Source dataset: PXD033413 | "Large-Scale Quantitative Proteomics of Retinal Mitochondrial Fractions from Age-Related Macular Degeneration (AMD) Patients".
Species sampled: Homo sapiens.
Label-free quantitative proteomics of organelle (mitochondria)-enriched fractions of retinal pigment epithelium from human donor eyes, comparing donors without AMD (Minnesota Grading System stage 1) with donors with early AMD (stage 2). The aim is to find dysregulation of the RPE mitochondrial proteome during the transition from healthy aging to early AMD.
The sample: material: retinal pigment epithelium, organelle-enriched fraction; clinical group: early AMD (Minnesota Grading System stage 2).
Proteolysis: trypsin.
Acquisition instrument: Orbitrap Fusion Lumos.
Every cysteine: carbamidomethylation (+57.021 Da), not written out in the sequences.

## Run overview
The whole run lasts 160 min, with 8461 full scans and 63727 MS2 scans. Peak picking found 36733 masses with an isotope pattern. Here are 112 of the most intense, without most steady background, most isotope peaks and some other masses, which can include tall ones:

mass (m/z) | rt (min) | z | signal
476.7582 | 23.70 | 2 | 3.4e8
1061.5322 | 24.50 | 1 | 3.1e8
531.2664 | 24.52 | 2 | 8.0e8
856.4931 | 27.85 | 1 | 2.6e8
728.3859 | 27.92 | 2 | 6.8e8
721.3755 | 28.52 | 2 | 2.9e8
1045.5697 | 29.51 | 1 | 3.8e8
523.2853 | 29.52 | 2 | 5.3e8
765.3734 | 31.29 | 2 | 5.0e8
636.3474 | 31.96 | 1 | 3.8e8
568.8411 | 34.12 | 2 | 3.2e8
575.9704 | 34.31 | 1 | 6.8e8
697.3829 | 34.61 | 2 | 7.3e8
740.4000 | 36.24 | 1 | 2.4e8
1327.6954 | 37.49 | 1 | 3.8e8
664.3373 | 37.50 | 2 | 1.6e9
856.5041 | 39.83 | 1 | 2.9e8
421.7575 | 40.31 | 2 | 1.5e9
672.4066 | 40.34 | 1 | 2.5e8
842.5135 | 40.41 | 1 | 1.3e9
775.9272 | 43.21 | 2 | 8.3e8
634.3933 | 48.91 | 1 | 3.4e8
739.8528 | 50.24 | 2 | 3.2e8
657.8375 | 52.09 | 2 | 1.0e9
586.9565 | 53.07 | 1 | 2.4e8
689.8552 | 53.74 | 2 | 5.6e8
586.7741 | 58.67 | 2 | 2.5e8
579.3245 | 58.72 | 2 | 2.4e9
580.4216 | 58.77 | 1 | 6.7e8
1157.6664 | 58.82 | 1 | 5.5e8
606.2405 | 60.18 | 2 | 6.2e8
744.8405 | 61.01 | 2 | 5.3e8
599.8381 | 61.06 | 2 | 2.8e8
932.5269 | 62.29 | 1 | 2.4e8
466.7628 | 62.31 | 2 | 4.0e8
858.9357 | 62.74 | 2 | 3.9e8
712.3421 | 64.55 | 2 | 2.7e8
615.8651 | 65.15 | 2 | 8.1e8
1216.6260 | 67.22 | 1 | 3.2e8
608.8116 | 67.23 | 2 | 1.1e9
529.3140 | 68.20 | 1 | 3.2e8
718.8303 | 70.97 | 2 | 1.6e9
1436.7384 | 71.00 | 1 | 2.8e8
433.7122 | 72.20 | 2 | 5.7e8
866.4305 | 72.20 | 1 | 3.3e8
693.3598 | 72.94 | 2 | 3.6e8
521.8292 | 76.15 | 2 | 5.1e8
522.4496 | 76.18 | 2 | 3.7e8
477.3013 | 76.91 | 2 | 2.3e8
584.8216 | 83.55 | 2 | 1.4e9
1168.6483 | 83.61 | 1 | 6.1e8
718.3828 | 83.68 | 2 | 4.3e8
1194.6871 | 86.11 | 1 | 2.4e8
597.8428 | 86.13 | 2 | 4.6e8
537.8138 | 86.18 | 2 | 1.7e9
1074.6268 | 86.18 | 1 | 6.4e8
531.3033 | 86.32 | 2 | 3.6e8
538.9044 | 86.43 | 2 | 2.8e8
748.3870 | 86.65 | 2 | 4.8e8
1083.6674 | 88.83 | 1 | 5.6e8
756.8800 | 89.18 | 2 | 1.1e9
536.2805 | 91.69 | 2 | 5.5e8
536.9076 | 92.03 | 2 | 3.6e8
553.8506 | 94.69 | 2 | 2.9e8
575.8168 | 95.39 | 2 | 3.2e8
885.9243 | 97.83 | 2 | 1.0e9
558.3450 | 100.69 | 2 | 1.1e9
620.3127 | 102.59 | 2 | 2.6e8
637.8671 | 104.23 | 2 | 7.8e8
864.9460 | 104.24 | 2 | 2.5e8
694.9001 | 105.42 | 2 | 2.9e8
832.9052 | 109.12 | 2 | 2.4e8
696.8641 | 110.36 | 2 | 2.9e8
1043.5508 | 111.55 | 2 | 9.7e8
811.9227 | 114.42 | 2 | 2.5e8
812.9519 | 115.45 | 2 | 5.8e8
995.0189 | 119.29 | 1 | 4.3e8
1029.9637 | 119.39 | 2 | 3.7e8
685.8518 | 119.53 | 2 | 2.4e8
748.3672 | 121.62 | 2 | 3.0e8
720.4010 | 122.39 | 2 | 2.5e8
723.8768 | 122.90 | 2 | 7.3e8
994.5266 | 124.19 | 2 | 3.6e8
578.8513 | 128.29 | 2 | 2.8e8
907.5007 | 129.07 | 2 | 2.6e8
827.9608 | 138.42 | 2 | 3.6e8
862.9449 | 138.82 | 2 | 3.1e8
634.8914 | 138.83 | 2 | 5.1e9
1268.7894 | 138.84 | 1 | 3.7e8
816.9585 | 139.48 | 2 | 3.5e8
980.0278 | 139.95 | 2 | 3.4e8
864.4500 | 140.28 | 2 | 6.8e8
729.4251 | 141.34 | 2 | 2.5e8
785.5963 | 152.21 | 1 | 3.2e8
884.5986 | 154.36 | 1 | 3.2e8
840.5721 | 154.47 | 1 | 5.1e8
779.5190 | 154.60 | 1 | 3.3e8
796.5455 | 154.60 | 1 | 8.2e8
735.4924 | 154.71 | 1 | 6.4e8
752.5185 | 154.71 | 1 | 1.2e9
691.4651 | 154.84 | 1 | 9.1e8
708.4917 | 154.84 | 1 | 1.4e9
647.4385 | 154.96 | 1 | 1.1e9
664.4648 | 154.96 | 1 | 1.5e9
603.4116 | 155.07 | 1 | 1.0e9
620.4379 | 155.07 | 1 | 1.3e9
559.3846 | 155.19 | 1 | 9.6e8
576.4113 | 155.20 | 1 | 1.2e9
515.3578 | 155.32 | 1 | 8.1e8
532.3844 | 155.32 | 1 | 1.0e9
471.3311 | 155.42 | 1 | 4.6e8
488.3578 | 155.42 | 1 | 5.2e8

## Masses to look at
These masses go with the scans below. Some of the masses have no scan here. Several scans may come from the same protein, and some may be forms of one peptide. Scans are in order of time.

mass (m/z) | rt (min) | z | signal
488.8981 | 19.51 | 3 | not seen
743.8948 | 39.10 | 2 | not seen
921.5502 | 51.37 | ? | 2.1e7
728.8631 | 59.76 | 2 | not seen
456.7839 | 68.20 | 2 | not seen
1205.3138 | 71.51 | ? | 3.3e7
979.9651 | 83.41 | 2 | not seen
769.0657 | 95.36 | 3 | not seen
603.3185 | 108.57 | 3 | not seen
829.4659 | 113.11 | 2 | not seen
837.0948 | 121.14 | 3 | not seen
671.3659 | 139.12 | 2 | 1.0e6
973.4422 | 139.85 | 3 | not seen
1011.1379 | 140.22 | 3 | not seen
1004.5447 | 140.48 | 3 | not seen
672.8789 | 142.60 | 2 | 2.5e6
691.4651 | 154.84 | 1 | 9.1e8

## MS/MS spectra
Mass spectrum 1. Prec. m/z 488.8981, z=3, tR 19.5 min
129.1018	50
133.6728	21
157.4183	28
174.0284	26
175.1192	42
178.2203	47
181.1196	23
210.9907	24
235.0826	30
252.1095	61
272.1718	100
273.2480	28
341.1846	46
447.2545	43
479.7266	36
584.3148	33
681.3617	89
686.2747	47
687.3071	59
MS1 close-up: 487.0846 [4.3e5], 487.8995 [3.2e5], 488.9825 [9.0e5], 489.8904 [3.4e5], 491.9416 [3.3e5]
Peak identities: 447.2545 = y5, 584.3148 = y6, 681.3617 = y7, 341.1846 = y7++, 252.1095 = b2, 129.1018 = y1-H2O, 235.0826 = b2-NH3
Plausible peptides:
#1 NHTDSAGTPHVSGGK, 0.90
Source protein: Sickle tail protein homolog (KIAA1217, Q5T5P2)

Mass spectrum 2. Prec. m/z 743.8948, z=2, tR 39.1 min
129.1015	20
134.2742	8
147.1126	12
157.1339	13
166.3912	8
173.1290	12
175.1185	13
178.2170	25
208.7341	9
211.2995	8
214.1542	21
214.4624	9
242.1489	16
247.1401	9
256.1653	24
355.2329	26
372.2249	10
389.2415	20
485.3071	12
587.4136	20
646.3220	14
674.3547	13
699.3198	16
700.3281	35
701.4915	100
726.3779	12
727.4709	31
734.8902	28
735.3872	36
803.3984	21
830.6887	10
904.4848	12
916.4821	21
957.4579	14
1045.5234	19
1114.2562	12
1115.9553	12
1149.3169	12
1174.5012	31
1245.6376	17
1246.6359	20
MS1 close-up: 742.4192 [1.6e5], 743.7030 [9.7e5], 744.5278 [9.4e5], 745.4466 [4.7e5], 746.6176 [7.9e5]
Peak identities: 175.1185 = y1, 674.3547 = y5, 803.3984 = y6, 916.4821 = y7, 1045.5234 = y8, 1245.6376 = y10, 242.1489 = b2, 214.1542 = a2, 734.8902 = p-H2O++, 735.3872 = p-NH3++, 1246.6359 = y10 isotope
Plausible peptides:
#1 QLSLELEKEQNR, 0.99
Source protein: Coiled-coil domain-containing protein 127 (CCDC127, Q96BQ5)

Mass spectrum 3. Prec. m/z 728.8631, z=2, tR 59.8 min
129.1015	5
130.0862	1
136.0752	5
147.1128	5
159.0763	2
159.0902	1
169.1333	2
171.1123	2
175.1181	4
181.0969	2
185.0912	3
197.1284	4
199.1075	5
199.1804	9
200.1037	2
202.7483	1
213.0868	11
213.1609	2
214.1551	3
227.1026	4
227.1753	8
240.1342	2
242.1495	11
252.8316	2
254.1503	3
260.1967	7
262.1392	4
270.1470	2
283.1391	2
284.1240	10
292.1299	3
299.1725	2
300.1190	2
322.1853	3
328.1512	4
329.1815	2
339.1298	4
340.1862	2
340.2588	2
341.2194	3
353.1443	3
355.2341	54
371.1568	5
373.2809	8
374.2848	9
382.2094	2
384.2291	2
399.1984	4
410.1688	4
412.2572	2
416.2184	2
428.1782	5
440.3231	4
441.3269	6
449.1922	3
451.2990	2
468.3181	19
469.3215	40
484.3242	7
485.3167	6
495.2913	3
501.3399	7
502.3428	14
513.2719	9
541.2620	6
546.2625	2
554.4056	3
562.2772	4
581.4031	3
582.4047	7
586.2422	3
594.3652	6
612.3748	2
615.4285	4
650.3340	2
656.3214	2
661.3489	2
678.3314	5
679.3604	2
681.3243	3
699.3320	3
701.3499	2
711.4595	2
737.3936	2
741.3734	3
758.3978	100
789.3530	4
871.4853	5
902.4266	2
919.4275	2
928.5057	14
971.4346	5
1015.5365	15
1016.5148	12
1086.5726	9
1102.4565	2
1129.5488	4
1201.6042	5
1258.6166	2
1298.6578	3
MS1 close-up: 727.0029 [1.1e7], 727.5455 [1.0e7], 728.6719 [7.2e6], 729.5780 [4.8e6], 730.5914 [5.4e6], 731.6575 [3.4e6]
Peak identities: 175.1181 = y1, 449.1922 = y3, 562.2772 = y4, 661.3489 = y5, 758.3978 = y6, 871.4853 = y7, 928.5057 = y8, 1015.5365 = y9, 1086.5726 = y10, 1201.6042 = y11, 1298.6578 = y12, 159.0763 = b2, 371.1568 = b4, 586.2422 = b7, 699.3320 = b8, 741.3734 = y6-NH3, 353.1443 = b4-H2O, 681.3243 = b8-H2O, 284.1240 = internal-PDA, 300.1190 = internal-SPD, 329.1815 = internal-ASGI, 428.1782 = internal-PDASG, 541.2620 = internal-PDASGI
Plausible peptides:
#1 ASPDASGIPVINCR, 0.99
Source protein: Type 2 phosphatidylinositol 4,5-bisphosphate 4-phosphatase (PIP4P2, Q8N4L2)

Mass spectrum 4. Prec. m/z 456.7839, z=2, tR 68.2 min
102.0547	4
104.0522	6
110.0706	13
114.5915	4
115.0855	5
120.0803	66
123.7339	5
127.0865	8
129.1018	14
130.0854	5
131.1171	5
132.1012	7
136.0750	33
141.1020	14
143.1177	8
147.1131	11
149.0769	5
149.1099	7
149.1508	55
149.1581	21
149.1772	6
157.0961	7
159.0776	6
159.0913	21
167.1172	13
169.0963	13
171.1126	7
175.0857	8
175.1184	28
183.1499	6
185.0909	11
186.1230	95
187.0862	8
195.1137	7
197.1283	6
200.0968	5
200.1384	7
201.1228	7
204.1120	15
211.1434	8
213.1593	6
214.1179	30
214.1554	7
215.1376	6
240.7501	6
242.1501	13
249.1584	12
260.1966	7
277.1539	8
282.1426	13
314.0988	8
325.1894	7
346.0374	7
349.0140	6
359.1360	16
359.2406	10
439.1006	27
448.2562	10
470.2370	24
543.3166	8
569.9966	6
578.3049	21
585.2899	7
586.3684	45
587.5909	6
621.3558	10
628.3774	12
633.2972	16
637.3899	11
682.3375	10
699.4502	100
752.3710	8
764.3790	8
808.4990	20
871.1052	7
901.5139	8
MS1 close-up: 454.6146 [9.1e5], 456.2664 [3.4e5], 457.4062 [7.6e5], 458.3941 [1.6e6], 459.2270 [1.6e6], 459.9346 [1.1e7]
Peak identities: 175.1184 = y1, 359.2406 = y3, 586.3684 = y5, 699.4502 = y6, 214.1179 = b2, 186.1230 = a2
Plausible peptides:
#1 NVLQVLAR, 0.85
#2 other, 0.15
Source protein: Receptor expression-enhancing protein 6 (REEP6, Q96HR9)

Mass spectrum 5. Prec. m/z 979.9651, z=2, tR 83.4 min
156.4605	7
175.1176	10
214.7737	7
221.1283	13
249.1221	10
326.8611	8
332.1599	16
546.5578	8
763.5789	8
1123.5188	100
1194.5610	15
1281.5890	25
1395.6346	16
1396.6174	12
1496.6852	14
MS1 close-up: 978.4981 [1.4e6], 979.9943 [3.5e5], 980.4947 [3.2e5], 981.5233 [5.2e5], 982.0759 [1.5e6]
Peak identities: 175.1176 = y1, 1123.5188 = y9, 1194.5610 = y10, 1281.5890 = y11, 1395.6346 = y12, 1496.6852 = y13, 249.1221 = b2, 332.1599 = b3-H2O, 221.1283 = a2
Plausible peptides:
#1 TFTLTNSAPMTQSFQER, 0.90
Source protein: Endonuclease domain-containing 1 protein (ENDOD1, O94919)

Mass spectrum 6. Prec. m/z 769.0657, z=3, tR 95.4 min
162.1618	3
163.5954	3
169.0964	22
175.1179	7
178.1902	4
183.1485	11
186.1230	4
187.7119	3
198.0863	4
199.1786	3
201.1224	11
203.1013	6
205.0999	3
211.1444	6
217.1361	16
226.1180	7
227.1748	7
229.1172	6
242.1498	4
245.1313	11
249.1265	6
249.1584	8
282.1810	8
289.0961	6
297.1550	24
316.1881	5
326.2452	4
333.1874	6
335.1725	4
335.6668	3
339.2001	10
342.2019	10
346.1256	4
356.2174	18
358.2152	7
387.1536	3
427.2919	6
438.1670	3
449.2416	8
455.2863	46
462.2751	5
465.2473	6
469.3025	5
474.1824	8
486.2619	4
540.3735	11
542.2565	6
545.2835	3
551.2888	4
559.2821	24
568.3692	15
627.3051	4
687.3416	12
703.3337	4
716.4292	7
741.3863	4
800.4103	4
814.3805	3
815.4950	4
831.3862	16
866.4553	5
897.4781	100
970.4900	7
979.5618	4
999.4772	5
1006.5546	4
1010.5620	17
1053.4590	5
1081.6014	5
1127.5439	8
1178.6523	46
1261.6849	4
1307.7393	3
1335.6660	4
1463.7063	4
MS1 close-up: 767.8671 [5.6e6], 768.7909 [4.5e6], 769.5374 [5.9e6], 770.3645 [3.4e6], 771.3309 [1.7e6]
Peak identities: 175.1179 = y1, 333.1874 = y3, 559.2821 = y5, 687.3416 = y6, 897.4781 = y8, 449.2416 = y8++, 1010.5620 = y9, 1081.6014 = y10, 1178.6523 = y11, 866.4553 = y16++, 245.1313 = b2, 358.2152 = b3, 703.3337 = b6, 831.3862 = b7, 999.4772 = b9, 1127.5439 = b10, 542.2565 = y5-NH3, 335.1725 = y6-H2O++, 217.1361 = a2, 169.0964 = internal-PA, 183.1485 = internal-LP-CO, 199.1786 = internal-LI-CO, 201.1224 = internal-IS, 211.1444 = internal-LP, 226.1180 = internal-QP, 227.1748 = internal-LI, 242.1498 = internal-IQ, 282.1810 = internal-PAL, 297.1550 = internal-QPA, 339.2001 = internal-PIQ, 346.1256 = internal-SEE, 387.1536 = internal-EEQ, 465.2473 = internal-PAQPA, 474.1824 = internal-SEEQ
Plausible peptides:
#1 MLISEEQPAQPALPIQPEGTR, 0.99
Source protein: Type 2 phosphatidylinositol 4,5-bisphosphate 4-phosphatase (PIP4P2, Q8N4L2)

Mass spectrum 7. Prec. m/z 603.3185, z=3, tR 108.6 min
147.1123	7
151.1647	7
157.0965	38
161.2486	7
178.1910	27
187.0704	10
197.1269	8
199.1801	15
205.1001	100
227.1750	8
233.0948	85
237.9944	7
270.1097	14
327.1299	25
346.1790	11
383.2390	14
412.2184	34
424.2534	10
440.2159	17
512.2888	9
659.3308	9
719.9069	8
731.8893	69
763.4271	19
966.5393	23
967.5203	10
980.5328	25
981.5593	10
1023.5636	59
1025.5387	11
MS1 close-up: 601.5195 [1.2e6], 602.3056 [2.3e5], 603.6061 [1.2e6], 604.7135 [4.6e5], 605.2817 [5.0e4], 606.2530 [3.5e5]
Peak identities: 147.1123 = y1, 383.2390 = y3, 966.5393 = y8, 1023.5636 = y9, 512.2888 = y9++, 731.8893 = y14++, 233.0948 = b2, 346.1790 = b3, 205.1001 = a2, 270.1097 = internal-PGD, 327.1299 = internal-PGDG, 440.2159 = internal-PGDGI
Plausible peptides:
#1 TMIPGDGIGPELMLHVK, 0.90
Source protein: Isocitrate dehydrogenase [NAD] subunit gamma, mitochondrial (IDH3G, P51553)

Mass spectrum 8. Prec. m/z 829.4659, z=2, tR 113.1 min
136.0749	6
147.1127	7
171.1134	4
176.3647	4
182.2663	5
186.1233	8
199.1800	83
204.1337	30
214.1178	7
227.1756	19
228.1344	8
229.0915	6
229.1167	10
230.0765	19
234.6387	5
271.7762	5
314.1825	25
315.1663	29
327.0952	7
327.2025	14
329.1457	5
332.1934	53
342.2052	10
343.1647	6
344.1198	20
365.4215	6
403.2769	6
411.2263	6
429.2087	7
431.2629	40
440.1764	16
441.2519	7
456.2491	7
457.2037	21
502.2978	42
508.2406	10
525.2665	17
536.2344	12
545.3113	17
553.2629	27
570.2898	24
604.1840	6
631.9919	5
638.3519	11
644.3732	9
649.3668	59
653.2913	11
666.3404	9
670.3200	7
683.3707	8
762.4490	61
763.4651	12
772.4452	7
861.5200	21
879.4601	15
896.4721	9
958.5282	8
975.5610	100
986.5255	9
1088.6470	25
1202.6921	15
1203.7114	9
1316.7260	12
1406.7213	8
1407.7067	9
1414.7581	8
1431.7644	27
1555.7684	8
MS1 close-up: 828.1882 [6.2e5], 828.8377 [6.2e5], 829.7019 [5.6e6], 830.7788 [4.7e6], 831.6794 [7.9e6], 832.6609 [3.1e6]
Peak identities: 147.1127 = y1, 204.1337 = y2, 332.1934 = y3, 431.2629 = y4, 502.2978 = y5, 649.3668 = y6, 762.4490 = y7, 861.5200 = y8, 975.5610 = y9, 1088.6470 = y10, 1202.6921 = y11, 1316.7260 = y12, 1431.7644 = y13, 227.1756 = b2, 342.2052 = b3, 456.2491 = b4, 570.2898 = b5, 683.3707 = b6, 896.4721 = b8, 186.1233 = y2-H2O, 314.1825 = y3-H2O, 315.1663 = y3-NH3, 958.5282 = y9-NH3, 553.2629 = b5-NH3, 666.3404 = b6-NH3, 879.4601 = b8-NH3, 199.1800 = a2, 171.1134 = internal-AV, 214.1178 = internal-NV, 228.1344 = internal-NI, 229.0915 = internal-NN, 229.1167 = internal-ID, 230.0765 = internal-DN, 327.2025 = internal-INV, 344.1198 = internal-DNN, 457.2037 = internal-IDNN
Plausible peptides:
#1 LIDNNINVIFAVQGK, 0.99
Source protein: Integrin beta-8 (ITGB8, P26012)

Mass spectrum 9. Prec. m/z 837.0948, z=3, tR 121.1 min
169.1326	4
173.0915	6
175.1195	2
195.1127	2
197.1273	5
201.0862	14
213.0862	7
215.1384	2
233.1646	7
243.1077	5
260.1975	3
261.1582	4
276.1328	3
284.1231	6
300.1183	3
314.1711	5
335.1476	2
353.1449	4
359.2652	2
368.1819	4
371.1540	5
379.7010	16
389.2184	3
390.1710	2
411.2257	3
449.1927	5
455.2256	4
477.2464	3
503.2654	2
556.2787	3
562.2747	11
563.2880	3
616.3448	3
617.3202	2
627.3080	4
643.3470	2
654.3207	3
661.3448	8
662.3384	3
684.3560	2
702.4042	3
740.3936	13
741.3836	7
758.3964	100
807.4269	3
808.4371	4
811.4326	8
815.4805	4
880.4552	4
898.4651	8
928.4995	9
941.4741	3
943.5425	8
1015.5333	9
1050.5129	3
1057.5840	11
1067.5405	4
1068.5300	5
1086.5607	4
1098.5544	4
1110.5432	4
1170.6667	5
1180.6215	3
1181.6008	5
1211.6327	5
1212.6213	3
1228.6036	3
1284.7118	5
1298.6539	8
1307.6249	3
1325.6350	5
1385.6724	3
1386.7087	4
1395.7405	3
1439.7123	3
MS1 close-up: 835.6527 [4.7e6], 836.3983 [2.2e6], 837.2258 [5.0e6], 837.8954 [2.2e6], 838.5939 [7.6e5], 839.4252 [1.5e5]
Against scan 3, this peptide measures about 1052.55 Da heavier. The peaks in common include that scan's y3, y4, y5, y6, y8, y9, y10 and y12. Moved by the same mass: scan 3's b2 to 1211.6327 (b12 here).
Peak identities: 175.1195 = y1, 335.1476 = y2, 449.1927 = y3, 562.2747 = y4, 661.3448 = y5, 758.3964 = y6, 379.7010 = y6++, 928.4995 = y8, 1015.5333 = y9, 1086.5607 = y10, 1298.6539 = y12, 1385.6724 = y13, 1098.5544 = y21++, 201.0862 = b2, 314.1711 = b3, 411.2257 = b4, 1211.6327 = b12, 1439.7123 = y14-NH3, 173.0915 = a2, 169.1326 = internal-PV-CO, 195.1127 = internal-PP, 197.1273 = internal-PV, 213.0862 = internal-PD, 284.1231 = internal-PDA, 300.1183 = internal-SPD, 371.1540 = internal-ASPD, 455.2256 = internal-PPPY, 556.2787 = internal-PPPYT, 627.3080 = internal-PPPYTA, 643.3470 = internal-PPYTAI
Plausible peptides:
#1 AELPPPYTAIASPDASGIPVINCR, 0.99
Source protein: Type 2 phosphatidylinositol 4,5-bisphosphate 4-phosphatase (PIP4P2, Q8N4L2)

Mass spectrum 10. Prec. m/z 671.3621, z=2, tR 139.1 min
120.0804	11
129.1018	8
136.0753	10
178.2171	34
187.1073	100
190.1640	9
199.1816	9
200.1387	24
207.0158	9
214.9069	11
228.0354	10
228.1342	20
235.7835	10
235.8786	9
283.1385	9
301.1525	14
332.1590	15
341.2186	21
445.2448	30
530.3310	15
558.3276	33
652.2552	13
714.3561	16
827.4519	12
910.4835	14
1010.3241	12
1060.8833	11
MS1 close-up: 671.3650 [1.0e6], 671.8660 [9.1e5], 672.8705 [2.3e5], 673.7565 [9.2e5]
Peak identities: 187.1073 = y2, 301.1525 = y3, 228.1342 = b2, 341.2186 = b3, 714.3561 = b6, 827.4519 = b7, 283.1385 = y3-H2O, 910.4835 = b8-H2O, 200.1387 = a2
Plausible peptides:
#1 NLINQMLTINPA, 0.99
Source protein: Calcium/calmodulin-dependent protein kinase type II subunit gamma (CAMK2G, Q13555) (or a close relative)

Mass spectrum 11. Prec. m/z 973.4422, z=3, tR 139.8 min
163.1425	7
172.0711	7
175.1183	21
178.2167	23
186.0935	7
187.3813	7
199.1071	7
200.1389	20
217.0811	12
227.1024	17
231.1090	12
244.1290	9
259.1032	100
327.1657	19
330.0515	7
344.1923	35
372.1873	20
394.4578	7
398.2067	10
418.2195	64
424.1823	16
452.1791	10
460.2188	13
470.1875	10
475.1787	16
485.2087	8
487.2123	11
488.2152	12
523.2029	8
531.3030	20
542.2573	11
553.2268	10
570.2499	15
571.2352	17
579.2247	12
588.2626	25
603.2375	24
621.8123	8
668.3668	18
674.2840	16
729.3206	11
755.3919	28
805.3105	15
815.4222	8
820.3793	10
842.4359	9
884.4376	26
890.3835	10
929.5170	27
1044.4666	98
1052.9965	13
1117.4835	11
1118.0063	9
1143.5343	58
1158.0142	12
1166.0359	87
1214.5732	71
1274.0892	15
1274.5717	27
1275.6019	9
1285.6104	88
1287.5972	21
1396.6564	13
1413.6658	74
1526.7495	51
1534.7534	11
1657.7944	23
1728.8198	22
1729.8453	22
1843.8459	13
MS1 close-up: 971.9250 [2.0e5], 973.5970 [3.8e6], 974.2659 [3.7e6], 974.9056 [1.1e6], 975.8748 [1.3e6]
Peak identities: 175.1183 = y1, 418.2195 = y3, 531.3030 = y4, 668.3668 = y5, 755.3919 = y6, 884.4376 = y7, 1044.4666 = y8, 1143.5343 = y9, 1214.5732 = y10, 1285.6104 = y11, 1413.6658 = y12, 1526.7495 = y13, 1657.7944 = y14, 1728.8198 = y15, 1843.8459 = y16, 1052.9965 = y19++, 1166.0359 = y21++, 259.1032 = b3, 372.1873 = b4, 487.2123 = b5, 588.2626 = b6, 470.1875 = b5-NH3, 570.2499 = b6-H2O, 571.2352 = b6-NH3, 231.1090 = a3, 344.1923 = a4, 172.0711 = internal-GN, 199.1071 = internal-TP, 217.0811 = internal-DT, 227.1024 = internal-PE, 488.2152 = internal-PEGGF, 603.2375 = internal-PEGGFD
Plausible peptides:
#1 SGNIDTPEGGFDAMLQAAVCESHIGWR, 0.99
Source protein: Integrin beta-8 (ITGB8, P26012)

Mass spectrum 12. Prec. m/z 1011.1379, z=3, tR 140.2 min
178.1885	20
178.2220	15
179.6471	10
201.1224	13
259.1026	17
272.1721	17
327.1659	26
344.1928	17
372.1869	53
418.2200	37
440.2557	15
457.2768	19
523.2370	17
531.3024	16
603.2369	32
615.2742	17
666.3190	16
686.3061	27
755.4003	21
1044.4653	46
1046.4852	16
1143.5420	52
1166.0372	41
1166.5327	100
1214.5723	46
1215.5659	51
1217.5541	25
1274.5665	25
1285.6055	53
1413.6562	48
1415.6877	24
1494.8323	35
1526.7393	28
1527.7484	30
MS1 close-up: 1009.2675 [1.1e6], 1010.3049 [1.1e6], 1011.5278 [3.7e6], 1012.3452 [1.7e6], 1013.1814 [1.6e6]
Compared with scan 11, the neutral mass is about 113.09 Da heavier. The peaks in common include scan 11's y6, y8, y9, y10, y11, y12, y13 and y21++. Moved by the same mass: that scan's b3 to 372.1869 (b4 here).
Peak identities: 418.2200 = y3, 531.3024 = y4, 755.4003 = y6, 1044.4653 = y8, 1143.5420 = y9, 1214.5723 = y10, 1285.6055 = y11, 1413.6562 = y12, 1526.7393 = y13, 1166.0372 = y21++, 201.1224 = b2, 372.1869 = b4, 344.1928 = a4, 259.1026 = internal-SGN, 603.2369 = internal-PEGGFD, 1166.5327 = y21++ isotope, 1215.5659 = y10 isotope, 1527.7484 = y13 isotope
Plausible peptides:
#1 ISGNIDTPEGGFDAMLQAAVCESHIGWR, 0.90
Source protein: Integrin beta-8 (ITGB8, P26012)

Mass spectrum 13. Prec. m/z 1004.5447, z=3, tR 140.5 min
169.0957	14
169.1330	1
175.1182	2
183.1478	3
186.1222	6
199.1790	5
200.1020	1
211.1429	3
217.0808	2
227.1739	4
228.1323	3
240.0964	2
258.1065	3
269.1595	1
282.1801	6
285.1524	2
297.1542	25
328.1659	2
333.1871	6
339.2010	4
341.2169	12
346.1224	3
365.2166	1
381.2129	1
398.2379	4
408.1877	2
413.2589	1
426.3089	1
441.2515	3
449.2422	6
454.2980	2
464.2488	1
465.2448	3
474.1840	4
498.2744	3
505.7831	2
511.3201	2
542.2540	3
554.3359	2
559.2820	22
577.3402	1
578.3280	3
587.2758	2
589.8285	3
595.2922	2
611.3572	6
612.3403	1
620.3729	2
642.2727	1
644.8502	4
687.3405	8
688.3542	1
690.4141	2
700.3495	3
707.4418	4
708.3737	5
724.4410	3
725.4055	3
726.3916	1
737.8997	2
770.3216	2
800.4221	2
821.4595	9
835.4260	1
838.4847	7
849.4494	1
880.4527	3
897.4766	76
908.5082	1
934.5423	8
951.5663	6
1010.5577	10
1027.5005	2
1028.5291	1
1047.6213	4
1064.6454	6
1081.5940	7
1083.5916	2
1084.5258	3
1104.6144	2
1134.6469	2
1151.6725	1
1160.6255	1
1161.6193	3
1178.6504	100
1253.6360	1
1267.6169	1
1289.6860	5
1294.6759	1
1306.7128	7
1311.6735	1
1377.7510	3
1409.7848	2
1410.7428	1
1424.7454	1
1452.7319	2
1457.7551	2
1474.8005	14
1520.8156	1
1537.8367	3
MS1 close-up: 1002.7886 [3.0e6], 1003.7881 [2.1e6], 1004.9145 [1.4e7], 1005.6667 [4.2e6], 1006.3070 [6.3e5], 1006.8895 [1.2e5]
Relative to scan 6, the neutral mass is about 706.44 Da heavier. Recurring here: that scan's y3, y5, y6, y8, y8++, y9, y10 and y11. Moved by the same mass: scan 6's b2 to 951.5663 (b9 here), b3 to 1064.6454 (b10 here), b7 to 1537.8367 (b14 here).
Peak identities: 175.1182 = y1, 333.1871 = y3, 559.2820 = y5, 687.3405 = y6, 800.4221 = y7, 897.4766 = y8, 449.2422 = y8++, 1010.5577 = y9, 505.7831 = y9++, 1081.5940 = y10, 1178.6504 = y11, 589.8285 = y11++, 1306.7128 = y12, 1377.7510 = y13, 1474.8005 = y14, 737.8997 = y14++, 227.1739 = b2, 341.2169 = b3, 454.2980 = b4, 511.3201 = b5, 707.4418 = b7, 838.4847 = b8, 951.5663 = b9, 1064.6454 = b10, 1151.6725 = b11, 1537.8367 = b14, 542.2540 = y5-NH3, 880.4527 = y8-NH3, 1160.6255 = y11-H2O, 1161.6193 = y11-NH3, 1289.6860 = y12-NH3, 644.8502 = y12-H2O++, 1457.7551 = y14-NH3, 690.4141 = b7-NH3, 821.4595 = b8-NH3, 934.5423 = b9-NH3, 1047.6213 = b10-NH3, 1134.6469 = b11-NH3, 199.1790 = a2, 426.3089 = a4, 169.0957 = internal-PA, 183.1478 = internal-LP-CO, 200.1020 = internal-AQ, 211.1429 = internal-LP, 217.0808 = internal-SE, 228.1323 = internal-IN, 240.0964 = internal-EQ-H2O, 258.1065 = internal-EQ, 282.1801 = internal-PAL, 285.1524 = internal-NLG, 297.1542 = internal-QPA, 328.1659 = internal-PVM, 339.2010 = internal-PIQ, 346.1224 = internal-SEE, 398.2379 = internal-INLG, 441.2515 = internal-PVML, 465.2448 = internal-PAQPA, 474.1840 = internal-SEEQ, 554.3359 = internal-PVMLI, 578.3280 = internal-PAQPAL, 620.3729 = internal-PALPIQ
Plausible peptides:
#1 IINLGPVMLISEEQPAQPALPIQPEGTR, 0.99
Source protein: Type 2 phosphatidylinositol 4,5-bisphosphate 4-phosphatase (PIP4P2, Q8N4L2)

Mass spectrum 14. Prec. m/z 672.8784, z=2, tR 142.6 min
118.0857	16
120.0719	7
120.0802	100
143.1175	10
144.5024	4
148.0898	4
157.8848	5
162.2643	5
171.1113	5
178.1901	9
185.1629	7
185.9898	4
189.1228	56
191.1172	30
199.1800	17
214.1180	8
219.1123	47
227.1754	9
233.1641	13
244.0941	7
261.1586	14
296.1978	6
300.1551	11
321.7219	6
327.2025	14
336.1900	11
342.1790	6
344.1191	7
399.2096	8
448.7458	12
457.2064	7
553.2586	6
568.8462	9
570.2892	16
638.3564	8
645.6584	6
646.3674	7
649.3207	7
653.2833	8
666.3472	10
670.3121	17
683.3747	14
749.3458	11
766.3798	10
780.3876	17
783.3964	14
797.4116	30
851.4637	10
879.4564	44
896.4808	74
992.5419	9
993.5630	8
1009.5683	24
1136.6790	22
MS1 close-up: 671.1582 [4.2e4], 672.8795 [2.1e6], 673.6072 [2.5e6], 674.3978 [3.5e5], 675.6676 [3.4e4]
Against scan 8, this peptide measures about 313.17 Da lighter. The peaks in common include scan 8's b2, b5, b6 and b8. Shifted by that mass: scan 8's y4 to 118.0857 (y1 here), y5 to 189.1228 (y2 here), y6 to 336.1900 (y3 here).
Peak identities: 118.0857 = y1, 189.1228 = y2, 336.1900 = y3, 227.1754 = b2, 570.2892 = b5, 683.3747 = b6, 797.4116 = b7, 896.4808 = b8, 1009.5683 = b9, 171.1113 = y2-H2O, 553.2586 = b5-NH3, 666.3472 = b6-NH3, 780.3876 = b7-NH3, 879.4564 = b8-NH3, 992.5419 = b9-NH3, 199.1800 = a2, 191.1172 = internal-FA-CO, 214.1180 = internal-NV, 219.1123 = internal-FA, 233.1641 = internal-IF-CO, 261.1586 = internal-IF, 327.2025 = internal-INV, 342.1790 = internal-NNI, 344.1191 = internal-DNN, 457.2064 = internal-IDNN, 120.0802 = F immonium
Plausible peptides:
#1 LIDNNINVIFAV, 0.99
Source protein: Integrin beta-8 (ITGB8, P26012)

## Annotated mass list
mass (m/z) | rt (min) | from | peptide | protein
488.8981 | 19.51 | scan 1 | NHTDSAGTPHVSGGK | KIAA1217
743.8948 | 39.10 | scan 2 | QLSLELEKEQNR | CCDC127
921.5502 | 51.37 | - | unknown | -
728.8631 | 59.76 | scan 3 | ASPDASGIPVINCR | PIP4P2
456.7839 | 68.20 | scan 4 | NVLQVLAR | REEP6
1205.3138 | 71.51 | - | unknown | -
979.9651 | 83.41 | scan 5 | TFTLTNSAPMTQSFQER | ENDOD1
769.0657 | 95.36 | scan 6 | MLISEEQPAQPALPIQPEGTR | PIP4P2
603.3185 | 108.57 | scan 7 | TMIPGDGIGPELMLHVK | IDH3G
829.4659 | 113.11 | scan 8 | LIDNNINVIFAVQGK | ITGB8
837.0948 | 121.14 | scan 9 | AELPPPYTAIASPDASGIPVINCR | PIP4P2
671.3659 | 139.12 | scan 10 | NLINQMLTINPA | CAMK2G (or a close relative)
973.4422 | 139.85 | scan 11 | SGNIDTPEGGFDAMLQAAVCESHIGWR | ITGB8
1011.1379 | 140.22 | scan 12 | ISGNIDTPEGGFDAMLQAAVCESHIGWR | ITGB8
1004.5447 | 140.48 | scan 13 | IINLGPVMLISEEQPAQPALPIQPEGTR | PIP4P2
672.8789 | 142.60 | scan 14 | LIDNNINVIFAV | ITGB8
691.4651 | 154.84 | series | likely an ethoxylated polymer, in a series with steps of C2H4O | -

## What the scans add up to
- Scans 3, 6, 9 and 13: 4 peptides of Type 2 phosphatidylinositol 4,5-bisphosphate 4-phosphatase (PIP4P2, Q8N4L2). These scans cover residues 36-59 and 124-151 of its 257 residues.
- Scans 8, 11, 12 and 14: 4 peptides of Integrin beta-8 (ITGB8, P26012). These scans cover residues 246-273 and 332-346 of its 769 residues.